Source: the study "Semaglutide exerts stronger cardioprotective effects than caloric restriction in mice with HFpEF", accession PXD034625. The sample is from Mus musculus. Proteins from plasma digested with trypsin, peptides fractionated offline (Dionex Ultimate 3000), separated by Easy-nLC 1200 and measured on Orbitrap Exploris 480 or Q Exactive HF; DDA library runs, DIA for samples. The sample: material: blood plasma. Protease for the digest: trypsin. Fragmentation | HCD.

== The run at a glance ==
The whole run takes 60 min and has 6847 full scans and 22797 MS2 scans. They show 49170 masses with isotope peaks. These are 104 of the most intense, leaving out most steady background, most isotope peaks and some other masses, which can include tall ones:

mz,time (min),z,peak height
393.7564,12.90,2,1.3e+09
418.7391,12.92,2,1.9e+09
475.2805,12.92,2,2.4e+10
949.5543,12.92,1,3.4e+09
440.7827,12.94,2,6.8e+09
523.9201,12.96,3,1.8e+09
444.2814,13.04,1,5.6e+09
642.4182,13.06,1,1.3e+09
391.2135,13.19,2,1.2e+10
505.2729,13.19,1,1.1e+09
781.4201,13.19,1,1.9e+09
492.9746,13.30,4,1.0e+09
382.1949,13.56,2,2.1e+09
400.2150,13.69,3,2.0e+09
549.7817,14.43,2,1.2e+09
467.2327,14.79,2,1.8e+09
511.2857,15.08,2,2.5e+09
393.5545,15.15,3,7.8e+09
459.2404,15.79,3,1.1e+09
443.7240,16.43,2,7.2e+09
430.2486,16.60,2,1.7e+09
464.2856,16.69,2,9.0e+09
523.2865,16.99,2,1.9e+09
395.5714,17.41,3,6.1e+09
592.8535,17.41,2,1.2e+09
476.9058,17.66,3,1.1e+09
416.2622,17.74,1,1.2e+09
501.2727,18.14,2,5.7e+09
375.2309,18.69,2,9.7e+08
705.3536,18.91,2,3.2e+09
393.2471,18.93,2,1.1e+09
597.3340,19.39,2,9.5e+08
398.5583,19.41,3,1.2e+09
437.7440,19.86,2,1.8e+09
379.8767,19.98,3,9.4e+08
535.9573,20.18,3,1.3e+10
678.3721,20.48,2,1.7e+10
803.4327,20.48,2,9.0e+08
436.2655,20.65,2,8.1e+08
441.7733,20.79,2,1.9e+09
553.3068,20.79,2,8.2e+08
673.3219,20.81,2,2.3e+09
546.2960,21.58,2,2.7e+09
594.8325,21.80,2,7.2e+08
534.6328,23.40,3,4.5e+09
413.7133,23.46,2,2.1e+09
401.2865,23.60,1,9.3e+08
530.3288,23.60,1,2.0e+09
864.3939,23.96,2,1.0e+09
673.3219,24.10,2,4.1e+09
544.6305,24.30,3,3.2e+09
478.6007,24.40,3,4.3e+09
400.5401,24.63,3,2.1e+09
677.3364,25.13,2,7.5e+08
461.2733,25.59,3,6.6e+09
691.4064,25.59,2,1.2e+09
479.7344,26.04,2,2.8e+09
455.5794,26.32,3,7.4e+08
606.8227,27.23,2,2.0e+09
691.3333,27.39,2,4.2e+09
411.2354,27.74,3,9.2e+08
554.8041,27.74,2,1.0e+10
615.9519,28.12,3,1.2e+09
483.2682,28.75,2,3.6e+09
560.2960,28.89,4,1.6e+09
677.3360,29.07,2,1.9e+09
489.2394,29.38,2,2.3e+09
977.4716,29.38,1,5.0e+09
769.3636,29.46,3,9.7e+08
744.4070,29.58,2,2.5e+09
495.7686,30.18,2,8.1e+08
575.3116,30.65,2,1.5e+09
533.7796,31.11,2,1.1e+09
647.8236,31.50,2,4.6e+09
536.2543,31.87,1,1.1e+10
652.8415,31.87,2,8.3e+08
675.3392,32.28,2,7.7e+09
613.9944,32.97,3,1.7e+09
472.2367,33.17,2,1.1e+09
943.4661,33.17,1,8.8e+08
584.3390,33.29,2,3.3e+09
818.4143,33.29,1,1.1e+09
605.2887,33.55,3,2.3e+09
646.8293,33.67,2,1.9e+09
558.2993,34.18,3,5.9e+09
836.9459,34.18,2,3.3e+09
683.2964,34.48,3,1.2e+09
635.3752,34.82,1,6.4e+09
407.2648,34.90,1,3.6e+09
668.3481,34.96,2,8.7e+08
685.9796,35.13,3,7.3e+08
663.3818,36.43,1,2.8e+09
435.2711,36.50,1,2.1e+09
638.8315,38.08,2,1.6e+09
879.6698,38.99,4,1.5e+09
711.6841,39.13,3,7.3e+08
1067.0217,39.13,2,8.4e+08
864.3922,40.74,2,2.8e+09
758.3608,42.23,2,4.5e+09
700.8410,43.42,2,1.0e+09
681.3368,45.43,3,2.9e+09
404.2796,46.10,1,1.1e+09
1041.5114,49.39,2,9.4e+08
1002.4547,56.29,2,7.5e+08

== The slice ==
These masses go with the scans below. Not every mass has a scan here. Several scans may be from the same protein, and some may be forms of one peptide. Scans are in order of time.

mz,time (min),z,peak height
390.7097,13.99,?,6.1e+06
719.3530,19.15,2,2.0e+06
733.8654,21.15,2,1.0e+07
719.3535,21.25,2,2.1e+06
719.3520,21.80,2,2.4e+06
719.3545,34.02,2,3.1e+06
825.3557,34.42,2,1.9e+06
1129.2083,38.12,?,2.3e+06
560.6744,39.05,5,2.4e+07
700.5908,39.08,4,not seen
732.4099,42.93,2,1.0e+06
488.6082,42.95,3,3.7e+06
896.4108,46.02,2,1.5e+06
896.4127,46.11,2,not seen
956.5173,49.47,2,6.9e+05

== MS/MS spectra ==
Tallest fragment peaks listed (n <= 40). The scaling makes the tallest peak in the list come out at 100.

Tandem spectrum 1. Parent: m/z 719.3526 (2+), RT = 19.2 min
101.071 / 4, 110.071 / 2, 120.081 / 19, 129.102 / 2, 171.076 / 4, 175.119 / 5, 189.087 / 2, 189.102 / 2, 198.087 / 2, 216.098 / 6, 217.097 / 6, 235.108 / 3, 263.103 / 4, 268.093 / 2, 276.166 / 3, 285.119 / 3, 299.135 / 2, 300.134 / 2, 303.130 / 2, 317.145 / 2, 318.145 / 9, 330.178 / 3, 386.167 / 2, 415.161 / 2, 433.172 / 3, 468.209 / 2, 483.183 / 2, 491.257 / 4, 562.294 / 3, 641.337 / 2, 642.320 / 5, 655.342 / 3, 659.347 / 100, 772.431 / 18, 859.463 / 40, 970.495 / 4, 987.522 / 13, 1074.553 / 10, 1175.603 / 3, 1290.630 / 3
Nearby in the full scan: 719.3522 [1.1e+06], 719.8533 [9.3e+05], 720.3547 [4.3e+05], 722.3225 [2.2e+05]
Assignment: FS(fo)TSQSLPASQTR, probability 50% / (fo)-FSTSQSLPASQTR, probability 15% / FST(fo)SQSLPASQTR, probability 15% / FSTS(fo)QSLPASQTR, probability 10%
Protein: Murinoglobulin-1 (Mug1, P28665)
Ions assigned for the first candidate: 101.071 (imm(Q)) | 120.081 (imm(F)) | 171.076 (internal-TS-H2O) | 175.119 (y_1) | 189.087 (internal-TS) | 198.087 (internal-SQ-H2O) | 216.098 (internal-SQ) | 235.108 (a_2) | 263.103 (b_2) | 276.166 (y_2) | 285.119 (internal-SQS-H2O) | 299.135 (internal-TSQ-H2O) | 303.130 (internal-SQS) | 317.145 (internal-TSQ) | 330.178 (y_6 2+) | 433.172 (b_4-H2O) | 491.257 (y_4) | 562.294 (y_5) | 641.337 (y_6-H2O) | 642.320 (y_6-NH3) | 659.347 (y_6) | 772.431 (y_7) | 859.463 (y_8) | 970.495 (y_9-NH3) | 987.522 (y_9) | 1074.553 (y_10) | 1175.603 (y_11) | 1290.630 (y_12)

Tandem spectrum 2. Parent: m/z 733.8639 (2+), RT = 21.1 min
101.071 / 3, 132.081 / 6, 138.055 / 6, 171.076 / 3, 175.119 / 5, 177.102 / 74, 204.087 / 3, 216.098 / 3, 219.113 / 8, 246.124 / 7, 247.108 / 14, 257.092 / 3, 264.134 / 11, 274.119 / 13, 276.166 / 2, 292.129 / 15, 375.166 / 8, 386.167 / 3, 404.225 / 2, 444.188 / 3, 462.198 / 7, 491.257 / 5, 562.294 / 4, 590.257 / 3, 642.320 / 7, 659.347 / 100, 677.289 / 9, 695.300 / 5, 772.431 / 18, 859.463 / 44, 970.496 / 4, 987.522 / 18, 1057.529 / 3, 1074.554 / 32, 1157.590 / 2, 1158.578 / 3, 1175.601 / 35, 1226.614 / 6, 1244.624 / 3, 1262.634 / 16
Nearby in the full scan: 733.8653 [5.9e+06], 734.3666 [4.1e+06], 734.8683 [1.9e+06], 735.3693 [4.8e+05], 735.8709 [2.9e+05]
Assignment: (cam)-FSTSQSLPASQTR, probability 80%
Protein: Murinoglobulin-1 (Mug1, P28665), if the peptide is right
Ions assigned: 101.071 (imm(Q)) | 175.119 (y_1) | 177.102 (a_1) | 216.098 (internal-SQ) | 264.134 (a_2) | 274.119 (b_2-H2O) | 276.166 (y_2) | 292.129 (b_2) | 375.166 (b_3-H2O) | 404.225 (y_3) | 462.198 (b_4-H2O) | 491.257 (y_4) | 562.294 (y_5) | 590.257 (b_5-H2O) | 642.320 (y_6-NH3) | 659.347 (y_6) | 677.289 (b_6-H2O) | 695.300 (b_6) | 772.431 (y_7) | 859.463 (y_8) | 970.496 (y_9-NH3) | 987.522 (y_9) | 1057.529 (y_10-NH3) | 1074.554 (y_10) | 1157.590 (y_11-H2O) | 1158.578 (y_11-NH3) | 1175.601 (y_11) | 1244.624 (y_12-H2O) | 1262.634 (y_12)

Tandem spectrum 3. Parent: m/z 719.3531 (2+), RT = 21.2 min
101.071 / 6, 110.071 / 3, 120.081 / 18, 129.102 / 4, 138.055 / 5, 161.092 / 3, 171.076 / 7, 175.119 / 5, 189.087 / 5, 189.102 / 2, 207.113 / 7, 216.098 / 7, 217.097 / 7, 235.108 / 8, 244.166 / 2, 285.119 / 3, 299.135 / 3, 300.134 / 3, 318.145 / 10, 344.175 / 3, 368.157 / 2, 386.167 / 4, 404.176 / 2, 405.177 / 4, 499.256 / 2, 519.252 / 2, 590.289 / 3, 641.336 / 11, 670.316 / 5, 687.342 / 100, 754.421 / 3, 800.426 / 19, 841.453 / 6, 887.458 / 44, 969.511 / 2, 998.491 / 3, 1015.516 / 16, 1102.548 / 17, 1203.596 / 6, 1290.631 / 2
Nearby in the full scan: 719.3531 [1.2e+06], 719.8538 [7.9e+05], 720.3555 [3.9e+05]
Assignment: FSTSQSLPAS(fo)QTR, probability 60% / FSTSQSLPASQT(fo)R, probability 25%
Protein: Murinoglobulin-1 (Mug1, P28665)
Ions assigned for the first candidate: 101.071 (imm(Q)) | 120.081 (imm(F)) | 161.092 (internal-ST-CO) | 171.076 (internal-ST-H2O) | 175.119 (y_1) | 189.087 (internal-ST) | 207.113 (a_2) | 216.098 (internal-SQ) | 217.097 (b_2-H2O) | 235.108 (b_2) | 318.145 (b_3-H2O) | 344.175 (y_6 2+) | 404.176 (internal-STSQ) | 405.177 (b_4-H2O) | 499.256 (y_9-H2O 2+) | 519.252 (y_4) | 590.289 (y_5) | 670.316 (y_6-NH3) | 687.342 (y_6) | 800.426 (y_7) | 887.458 (y_8) | 998.491 (y_9-NH3) | 1015.516 (y_9) | 1102.548 (y_10) | 1203.596 (y_11) | 1290.631 (y_12)

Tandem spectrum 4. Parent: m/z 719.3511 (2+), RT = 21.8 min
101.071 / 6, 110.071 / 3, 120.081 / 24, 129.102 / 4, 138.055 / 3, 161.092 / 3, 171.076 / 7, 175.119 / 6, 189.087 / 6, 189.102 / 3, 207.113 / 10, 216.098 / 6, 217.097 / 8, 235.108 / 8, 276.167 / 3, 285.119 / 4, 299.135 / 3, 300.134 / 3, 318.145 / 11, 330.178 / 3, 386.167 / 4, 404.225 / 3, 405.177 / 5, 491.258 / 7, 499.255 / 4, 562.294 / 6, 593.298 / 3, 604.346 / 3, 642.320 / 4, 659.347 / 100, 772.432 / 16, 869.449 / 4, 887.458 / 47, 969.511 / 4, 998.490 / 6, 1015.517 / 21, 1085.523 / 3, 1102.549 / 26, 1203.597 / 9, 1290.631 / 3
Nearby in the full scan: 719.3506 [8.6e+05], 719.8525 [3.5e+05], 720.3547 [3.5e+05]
Assignment: FSTSQS(fo)LPASQTR, probability 90%
Protein: Murinoglobulin-1 (Mug1, P28665)
Ions assigned: 101.071 (imm(Q)) | 120.081 (imm(F)) | 161.092 (internal-ST-CO) | 171.076 (internal-ST-H2O) | 175.119 (y_1) | 189.087 (internal-ST) | 207.113 (a_2) | 216.098 (internal-SQ) | 217.097 (b_2-H2O) | 235.108 (b_2) | 276.167 (y_2) | 318.145 (b_3-H2O) | 330.178 (y_6 2+) | 404.225 (y_3) | 405.177 (b_4-H2O) | 491.258 (y_4) | 499.255 (y_9-H2O 2+) | 562.294 (y_5) | 593.298 (y_11-H2O 2+) | 642.320 (y_6-NH3) | 659.347 (y_6) | 772.432 (y_7) | 869.449 (y_8-H2O) | 887.458 (y_8) | 998.490 (y_9-NH3) | 1015.517 (y_9) | 1085.523 (y_10-NH3) | 1102.549 (y_10) | 1203.597 (y_11) | 1290.631 (y_12)

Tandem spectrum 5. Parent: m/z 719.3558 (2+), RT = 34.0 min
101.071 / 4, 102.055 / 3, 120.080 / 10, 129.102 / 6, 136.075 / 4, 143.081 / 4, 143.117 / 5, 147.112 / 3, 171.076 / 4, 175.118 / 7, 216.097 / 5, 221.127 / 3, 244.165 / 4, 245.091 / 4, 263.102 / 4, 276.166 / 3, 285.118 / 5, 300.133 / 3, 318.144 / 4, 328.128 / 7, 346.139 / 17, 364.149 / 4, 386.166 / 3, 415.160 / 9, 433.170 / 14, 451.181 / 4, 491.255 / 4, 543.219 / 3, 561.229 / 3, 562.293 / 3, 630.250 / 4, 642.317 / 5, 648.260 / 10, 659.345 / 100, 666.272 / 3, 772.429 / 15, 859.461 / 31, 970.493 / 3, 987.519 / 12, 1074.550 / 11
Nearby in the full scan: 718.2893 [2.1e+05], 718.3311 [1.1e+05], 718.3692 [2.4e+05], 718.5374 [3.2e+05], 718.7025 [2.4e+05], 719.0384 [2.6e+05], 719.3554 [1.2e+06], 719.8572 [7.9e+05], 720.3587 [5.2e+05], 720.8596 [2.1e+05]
Same precursor as scan 4, but 12 min later. A modification may sit on another residue here, which would move the fragments between the two sites. Recurring here: scan 4's y_1, y_2, y_4, y_5, y_6 and y_7.
Assignment: (fo)-FSTSQSLPASQTR, probability 65% / FS(fo)TSQSLPASQTR, probability 25%
Protein: Murinoglobulin-1 (Mug1, P28665)
Ions assigned for the first candidate: 101.071 (imm(Q)) | 120.080 (imm(F)) | 175.118 (y_1) | 216.097 (internal-SQ) | 245.091 (b_2-H2O) | 263.102 (b_2) | 276.166 (y_2) | 346.139 (b_3-H2O) | 364.149 (b_3) | 433.170 (b_4-H2O) | 451.181 (b_4) | 491.255 (y_4) | 561.229 (b_5-H2O) | 562.293 (y_5) | 642.317 (y_6-NH3) | 648.260 (b_6-H2O) | 659.345 (y_6) | 666.272 (b_6) | 772.429 (y_7) | 859.461 (y_8) | 970.493 (y_9-NH3) | 987.519 (y_9) | 1074.550 (y_10)

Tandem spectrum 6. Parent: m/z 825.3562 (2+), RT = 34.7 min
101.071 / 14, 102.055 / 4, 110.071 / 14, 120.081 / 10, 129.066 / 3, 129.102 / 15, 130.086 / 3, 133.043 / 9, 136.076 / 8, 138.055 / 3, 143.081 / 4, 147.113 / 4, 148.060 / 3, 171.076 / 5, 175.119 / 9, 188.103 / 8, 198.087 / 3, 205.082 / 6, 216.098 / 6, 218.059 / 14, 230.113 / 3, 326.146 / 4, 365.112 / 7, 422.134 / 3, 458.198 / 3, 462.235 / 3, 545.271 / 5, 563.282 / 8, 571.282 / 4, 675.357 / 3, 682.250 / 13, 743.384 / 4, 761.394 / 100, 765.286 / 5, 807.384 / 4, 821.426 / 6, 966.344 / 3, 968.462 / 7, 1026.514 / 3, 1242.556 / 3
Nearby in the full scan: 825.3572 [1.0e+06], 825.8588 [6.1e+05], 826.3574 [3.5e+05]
Assignment: NTQNLLHM(ox)PYGC(cam)GE, probability 98%
Protein: Murinoglobulin-1 (Mug1, P28665) (or a close relative)
Ions assigned: 101.071 (imm(Q)) | 102.055 (imm(E)) | 110.071 (imm(H)) | 133.043 (imm(C(cam))) | 136.076 (imm(Y)) | 148.060 (y_1) | 188.103 (a_2) | 198.087 (b_2-H2O) | 205.082 (y_2) | 216.098 (b_2) | 326.146 (b_3-H2O) | 365.112 (y_3) | 422.134 (y_4) | 458.198 (b_4) | 571.282 (b_5) | 682.250 (y_6) | 765.286 (y_7-CH4SO) | 821.426 (b_7) | 966.344 (y_8) | 968.462 (b_8) | 1242.556 (y_11-CH4SO)

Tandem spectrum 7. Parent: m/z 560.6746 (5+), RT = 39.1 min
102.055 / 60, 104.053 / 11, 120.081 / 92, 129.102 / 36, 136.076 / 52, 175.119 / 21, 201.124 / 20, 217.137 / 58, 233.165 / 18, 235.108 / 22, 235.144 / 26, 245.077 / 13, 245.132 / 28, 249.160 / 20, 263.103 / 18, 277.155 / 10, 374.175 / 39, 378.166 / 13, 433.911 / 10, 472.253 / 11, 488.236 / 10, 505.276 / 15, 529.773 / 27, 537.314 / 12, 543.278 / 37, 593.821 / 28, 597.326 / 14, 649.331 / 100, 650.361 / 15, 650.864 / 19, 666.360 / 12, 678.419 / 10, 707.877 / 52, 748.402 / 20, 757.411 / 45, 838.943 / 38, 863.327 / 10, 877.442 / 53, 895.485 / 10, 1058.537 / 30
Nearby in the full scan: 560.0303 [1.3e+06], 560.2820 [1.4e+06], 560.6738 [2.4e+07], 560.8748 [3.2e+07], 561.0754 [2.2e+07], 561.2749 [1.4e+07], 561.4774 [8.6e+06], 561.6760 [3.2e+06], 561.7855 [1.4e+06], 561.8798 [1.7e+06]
Assignment: LSSSDEEDFLYVDIKGPTHEFSKR, probability 99%
Protein: Murinoglobulin-1 (Mug1, P28665)
Ions assigned: 102.055 (imm(E)) | 120.081 (imm(F)) | 136.076 (imm(Y)) | 175.119 (y_1) | 201.124 (b_2) | 235.108 (internal-FS) | 245.077 (internal-DE) | 249.160 (internal-LY-CO) | 263.103 (internal-DF) | 277.155 (internal-LY) | 378.166 (internal-YVD) | 433.911 (y_11 3+) | 472.253 (y_12 3+) | 505.276 (y_13 3+) | 529.773 (y_9 2+) | 537.314 (y_4) | 593.821 (y_10 2+) | 597.326 (y_15 3+) | 649.331 (y_5-NH3) | 650.361 (y_11 2+) | 650.864 (y_11 2+ isotope) | 666.360 (y_5) | 707.877 (y_12 2+) | 748.402 (y_13-H2O 2+) | 757.411 (y_13 2+) | 838.943 (y_14 2+) | 863.327 (b_8) | 895.485 (y_15 2+) | 1058.537 (y_9)

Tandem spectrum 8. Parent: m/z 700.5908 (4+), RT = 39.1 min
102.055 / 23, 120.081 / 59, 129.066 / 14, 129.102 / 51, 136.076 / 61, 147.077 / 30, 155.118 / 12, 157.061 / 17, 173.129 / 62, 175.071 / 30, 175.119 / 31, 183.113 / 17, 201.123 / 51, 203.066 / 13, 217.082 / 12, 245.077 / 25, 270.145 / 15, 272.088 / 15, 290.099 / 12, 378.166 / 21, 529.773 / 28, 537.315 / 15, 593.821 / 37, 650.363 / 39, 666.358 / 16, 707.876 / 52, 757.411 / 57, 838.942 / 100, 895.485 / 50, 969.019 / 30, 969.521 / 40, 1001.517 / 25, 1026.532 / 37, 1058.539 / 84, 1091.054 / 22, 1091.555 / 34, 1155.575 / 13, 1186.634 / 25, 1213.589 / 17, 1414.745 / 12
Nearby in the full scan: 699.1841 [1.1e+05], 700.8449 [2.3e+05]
The same neutral mass as scan 7, at another charge and at about the same time. Recurring here: scan 7's y_9, y_9 2+, y_10 2+, y_11 2+, y_12 2+, y_13 2+, y_14 2+ and y_15 2+.
Assignment: LSSSDEEDFLYVDIKGPTHEFSKR, probability 99%
Protein: Murinoglobulin-1 (Mug1, P28665)
Ions assigned: 102.055 (imm(E)) | 120.081 (imm(F)) | 136.076 (imm(Y)) | 147.077 (internal-SS-CO) | 157.061 (internal-SS-H2O) | 173.129 (a_2) | 175.071 (internal-SS) | 175.119 (y_1) | 183.113 (b_2-H2O) | 201.123 (b_2) | 203.066 (internal-SD) | 217.082 (internal-DE-CO) | 245.077 (internal-DE) | 270.145 (b_3-H2O) | 272.088 (internal-SSD-H2O) | 290.099 (internal-SSD) | 378.166 (internal-YVD) | 529.773 (y_9 2+) | 537.315 (y_4) | 593.821 (y_10 2+) | 650.363 (y_11 2+) | 666.358 (y_5) | 707.876 (y_12 2+) | 757.411 (y_13 2+) | 838.942 (y_14 2+) | 895.485 (y_15 2+) | 969.019 (y_16 2+) | 969.521 (y_16 2+ isotope) | 1001.517 (y_8) | 1026.532 (y_17 2+) | 1058.539 (y_9) | 1091.054 (y_18 2+) | 1091.555 (y_18 2+ isotope) | 1155.575 (y_19 2+) | 1186.634 (y_10) | 1414.745 (y_12)

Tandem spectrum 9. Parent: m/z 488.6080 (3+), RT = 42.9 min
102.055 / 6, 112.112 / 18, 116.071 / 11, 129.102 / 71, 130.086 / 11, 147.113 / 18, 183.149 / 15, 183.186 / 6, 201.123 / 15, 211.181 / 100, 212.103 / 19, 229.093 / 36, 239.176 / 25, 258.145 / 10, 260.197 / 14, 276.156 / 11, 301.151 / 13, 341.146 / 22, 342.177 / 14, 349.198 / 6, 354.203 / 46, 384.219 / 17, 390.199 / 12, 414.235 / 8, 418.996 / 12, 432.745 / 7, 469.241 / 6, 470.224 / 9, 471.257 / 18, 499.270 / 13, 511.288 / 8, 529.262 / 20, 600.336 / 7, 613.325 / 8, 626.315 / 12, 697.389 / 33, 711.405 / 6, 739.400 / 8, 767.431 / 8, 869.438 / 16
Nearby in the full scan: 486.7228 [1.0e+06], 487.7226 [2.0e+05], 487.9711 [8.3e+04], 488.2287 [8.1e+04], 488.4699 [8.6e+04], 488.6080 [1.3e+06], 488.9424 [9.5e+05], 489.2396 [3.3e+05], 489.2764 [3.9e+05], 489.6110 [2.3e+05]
Assignment: (+26)-LVDIKGDPIPNEK, probability 85%
Protein: Murinoglobulin-1 (Mug1, P28665)
Ions assigned: 102.055 (imm(E)) | 112.112 (a_1) | 129.102 (y_1-H2O) | 130.086 (y_1-NH3) | 147.113 (y_1) | 211.181 (a_2) | 212.103 (internal-PN) | 239.176 (b_2) | 258.145 (y_2-H2O) | 276.156 (y_2) | 301.151 (internal-KGD) | 341.146 (internal-PNE) | 349.198 (y_6 2+) | 354.203 (b_3) | 384.219 (b_7 2+) | 390.199 (y_3) | 414.235 (internal-DIKG) | 432.745 (b_8 2+) | 469.241 (y_4-H2O) | 470.224 (y_4-NH3) | 499.270 (y_9 2+) | 600.336 (y_5) | 613.325 (y_11 2+) | 697.389 (y_6) | 767.431 (b_7) | 869.438 (y_8)

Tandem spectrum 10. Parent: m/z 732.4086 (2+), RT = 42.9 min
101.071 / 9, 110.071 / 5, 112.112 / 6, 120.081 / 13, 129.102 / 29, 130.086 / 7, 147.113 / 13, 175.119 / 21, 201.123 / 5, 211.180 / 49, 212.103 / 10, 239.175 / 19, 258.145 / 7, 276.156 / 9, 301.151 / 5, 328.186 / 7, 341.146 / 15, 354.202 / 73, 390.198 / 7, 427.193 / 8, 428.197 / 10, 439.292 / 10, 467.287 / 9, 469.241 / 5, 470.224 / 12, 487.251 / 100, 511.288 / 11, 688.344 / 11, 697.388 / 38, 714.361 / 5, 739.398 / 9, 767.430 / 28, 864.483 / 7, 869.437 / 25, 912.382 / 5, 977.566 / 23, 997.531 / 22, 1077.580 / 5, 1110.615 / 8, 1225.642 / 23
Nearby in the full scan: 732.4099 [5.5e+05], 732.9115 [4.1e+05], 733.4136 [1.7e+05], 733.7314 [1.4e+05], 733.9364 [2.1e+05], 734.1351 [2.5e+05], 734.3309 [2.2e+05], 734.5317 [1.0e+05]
The same neutral mass as scan 9, in a different charge state and at about the same time. Recurring here: scan 9's b_2, b_3, b_7, y_1, y_2, y_3, y_6 and y_8.
Assignment: (+26)-LVDIKGDPIPNEK, probability 85%
Protein: Murinoglobulin-1 (Mug1, P28665)
Ions assigned: 112.112 (a_1) | 129.102 (y_1-H2O) | 130.086 (y_1-NH3) | 147.113 (y_1) | 211.180 (a_2) | 212.103 (internal-PN) | 239.175 (b_2) | 258.145 (y_2-H2O) | 276.156 (y_2) | 301.151 (internal-KGD) | 328.186 (internal-VDI) | 341.146 (internal-PNE) | 354.202 (b_3) | 390.198 (y_3) | 439.292 (a_4) | 467.287 (b_4) | 469.241 (y_4-H2O) | 470.224 (y_4-NH3) | 487.251 (y_4) | 697.388 (y_6) | 767.430 (b_7) | 864.483 (b_8) | 869.437 (y_8) | 977.566 (b_9) | 997.531 (y_9) | 1110.615 (y_10) | 1225.642 (y_11)

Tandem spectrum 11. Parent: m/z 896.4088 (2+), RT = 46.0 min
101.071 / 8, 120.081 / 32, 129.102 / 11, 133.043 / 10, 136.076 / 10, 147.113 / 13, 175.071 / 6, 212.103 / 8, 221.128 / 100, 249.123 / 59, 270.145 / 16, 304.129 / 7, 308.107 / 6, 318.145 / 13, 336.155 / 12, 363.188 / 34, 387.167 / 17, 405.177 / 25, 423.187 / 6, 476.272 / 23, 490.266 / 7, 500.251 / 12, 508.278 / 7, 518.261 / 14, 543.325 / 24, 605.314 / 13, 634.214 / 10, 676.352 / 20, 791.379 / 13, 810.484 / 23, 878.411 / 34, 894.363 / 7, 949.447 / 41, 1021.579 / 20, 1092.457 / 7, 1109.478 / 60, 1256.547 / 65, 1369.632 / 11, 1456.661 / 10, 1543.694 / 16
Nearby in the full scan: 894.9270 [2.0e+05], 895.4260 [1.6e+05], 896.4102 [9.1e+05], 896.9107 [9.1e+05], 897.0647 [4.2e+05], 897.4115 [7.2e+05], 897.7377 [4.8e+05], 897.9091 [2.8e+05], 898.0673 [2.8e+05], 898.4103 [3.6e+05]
Assignment: TFSSLFC(cam)ASDAEISEK, probability 99%
Protein: Murinoglobulin-1 (Mug1, P28665)
Ions assigned: 120.081 (imm(F)) | 129.102 (y_1-H2O) | 133.043 (imm(C(cam))) | 147.113 (y_1) | 175.071 (internal-SS) | 221.128 (a_2) | 249.123 (b_2) | 308.107 (internal-FC(cam)) | 318.145 (b_3-H2O) | 336.155 (b_3) | 363.188 (y_3) | 405.177 (b_4-H2O) | 423.187 (b_4) | 476.272 (y_4) | 518.261 (b_5-H2O) | 605.314 (y_5) | 676.352 (y_6) | 791.379 (y_7) | 878.411 (y_8) | 949.447 (y_9) | 1092.457 (y_10-NH3) | 1109.478 (y_10) | 1256.547 (y_11) | 1369.632 (y_12) | 1456.661 (y_13) | 1543.694 (y_14)

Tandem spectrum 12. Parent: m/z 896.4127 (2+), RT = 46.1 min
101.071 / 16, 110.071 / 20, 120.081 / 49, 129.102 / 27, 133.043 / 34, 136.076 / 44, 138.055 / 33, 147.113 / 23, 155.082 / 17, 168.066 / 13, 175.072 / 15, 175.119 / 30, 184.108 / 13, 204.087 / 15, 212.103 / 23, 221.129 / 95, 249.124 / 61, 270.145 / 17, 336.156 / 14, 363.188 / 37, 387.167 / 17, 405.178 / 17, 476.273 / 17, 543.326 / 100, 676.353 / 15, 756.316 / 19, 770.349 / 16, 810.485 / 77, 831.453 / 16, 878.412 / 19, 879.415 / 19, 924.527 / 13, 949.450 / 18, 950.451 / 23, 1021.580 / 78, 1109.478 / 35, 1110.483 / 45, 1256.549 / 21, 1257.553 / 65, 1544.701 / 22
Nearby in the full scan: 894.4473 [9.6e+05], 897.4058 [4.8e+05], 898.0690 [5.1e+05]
Same precursor as scan 11 and at about the same time. The peaks in common include scan 11's y_1, y_3, y_4, y_6, y_8, y_9, y_10 and y_11.
Assignment: TFSSLFC(cam)ASDAEISEK, probability 99%
Protein: Murinoglobulin-1 (Mug1, P28665)
Ions assigned: 120.081 (imm(F)) | 129.102 (y_1-H2O) | 133.043 (imm(C(cam))) | 147.113 (y_1) | 221.129 (a_2) | 249.124 (b_2) | 336.156 (b_3) | 363.188 (y_3) | 405.178 (b_4-H2O) | 476.273 (y_4) | 676.353 (y_6) | 878.412 (y_8) | 879.415 (y_8 isotope) | 949.450 (y_9) | 1109.478 (y_10) | 1110.483 (y_10 isotope) | 1256.549 (y_11)

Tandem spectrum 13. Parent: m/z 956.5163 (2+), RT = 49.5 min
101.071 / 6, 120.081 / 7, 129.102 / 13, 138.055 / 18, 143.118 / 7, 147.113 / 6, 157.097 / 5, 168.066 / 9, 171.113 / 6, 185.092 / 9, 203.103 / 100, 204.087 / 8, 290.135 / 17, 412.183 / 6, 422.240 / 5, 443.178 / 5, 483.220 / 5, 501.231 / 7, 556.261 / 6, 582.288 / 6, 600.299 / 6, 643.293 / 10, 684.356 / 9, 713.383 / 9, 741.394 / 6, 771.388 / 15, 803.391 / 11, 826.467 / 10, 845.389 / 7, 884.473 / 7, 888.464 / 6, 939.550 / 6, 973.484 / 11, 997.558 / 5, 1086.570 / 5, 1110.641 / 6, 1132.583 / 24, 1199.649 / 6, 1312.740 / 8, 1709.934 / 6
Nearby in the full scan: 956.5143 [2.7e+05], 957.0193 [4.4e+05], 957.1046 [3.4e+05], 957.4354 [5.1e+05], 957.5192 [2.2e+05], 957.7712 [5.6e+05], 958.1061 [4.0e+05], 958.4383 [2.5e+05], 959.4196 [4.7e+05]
Assignment: AVDQSVLLLKPESELSPS, probability 99%
Protein: Murinoglobulin-1 (Mug1, P28665)
Ions assigned: 101.071 (imm(Q)) | 143.118 (a_2) | 171.113 (b_2) | 185.092 (y_2-H2O) | 203.103 (y_2) | 290.135 (y_3) | 443.178 (internal-PESE) | 483.220 (b_5-H2O) | 501.231 (b_5) | 556.261 (internal-PESEL) | 582.288 (b_6-H2O) | 600.299 (b_6) | 643.293 (internal-PESELS) | 713.383 (b_7) | 826.467 (b_8) | 845.389 (y_8) | 939.550 (b_9) | 973.484 (y_9) | 1086.570 (y_10) | 1199.649 (y_11) | 1312.740 (y_12) | 1709.934 (b_16)

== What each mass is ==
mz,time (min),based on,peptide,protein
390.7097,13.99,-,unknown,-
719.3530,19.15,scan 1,FS(fo)TSQSLPASQTR (site uncertain),Mug1
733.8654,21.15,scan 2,(cam)-FSTSQSLPASQTR (uncertain),"Mug1, if the peptide is right"
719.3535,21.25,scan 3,FSTSQSLPAS(fo)QTR (site uncertain),Mug1
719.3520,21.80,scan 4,FSTSQS(fo)LPASQTR,Mug1
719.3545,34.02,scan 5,(fo)-FSTSQSLPASQTR (site uncertain),Mug1
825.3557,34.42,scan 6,NTQNLLHM(ox)PYGC(cam)GE,Mug1 (or a close relative)
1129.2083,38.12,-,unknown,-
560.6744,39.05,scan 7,LSSSDEEDFLYVDIKGPTHEFSKR,Mug1
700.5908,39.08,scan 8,LSSSDEEDFLYVDIKGPTHEFSKR,Mug1
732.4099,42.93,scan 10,(+26)-LVDIKGDPIPNEK,Mug1
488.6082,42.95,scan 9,(+26)-LVDIKGDPIPNEK,Mug1
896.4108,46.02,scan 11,TFSSLFC(cam)ASDAEISEK,Mug1
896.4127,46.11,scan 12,TFSSLFC(cam)ASDAEISEK,Mug1
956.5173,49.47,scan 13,AVDQSVLLLKPESELSPS,Mug1

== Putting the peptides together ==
- Scans 1, 3, 4, 5, 6, 7, 8, 9, 10, 11, 12 and 13: 6 peptides of Murinoglobulin-1 (Mug1, P28665). These scans cover residues 94-117, 361-373, 564-576, 591-608, 917-932 and 963-976 of its 1476 residues. 1 of the peptides could also come from a close relative. Scan 2 may belong here too.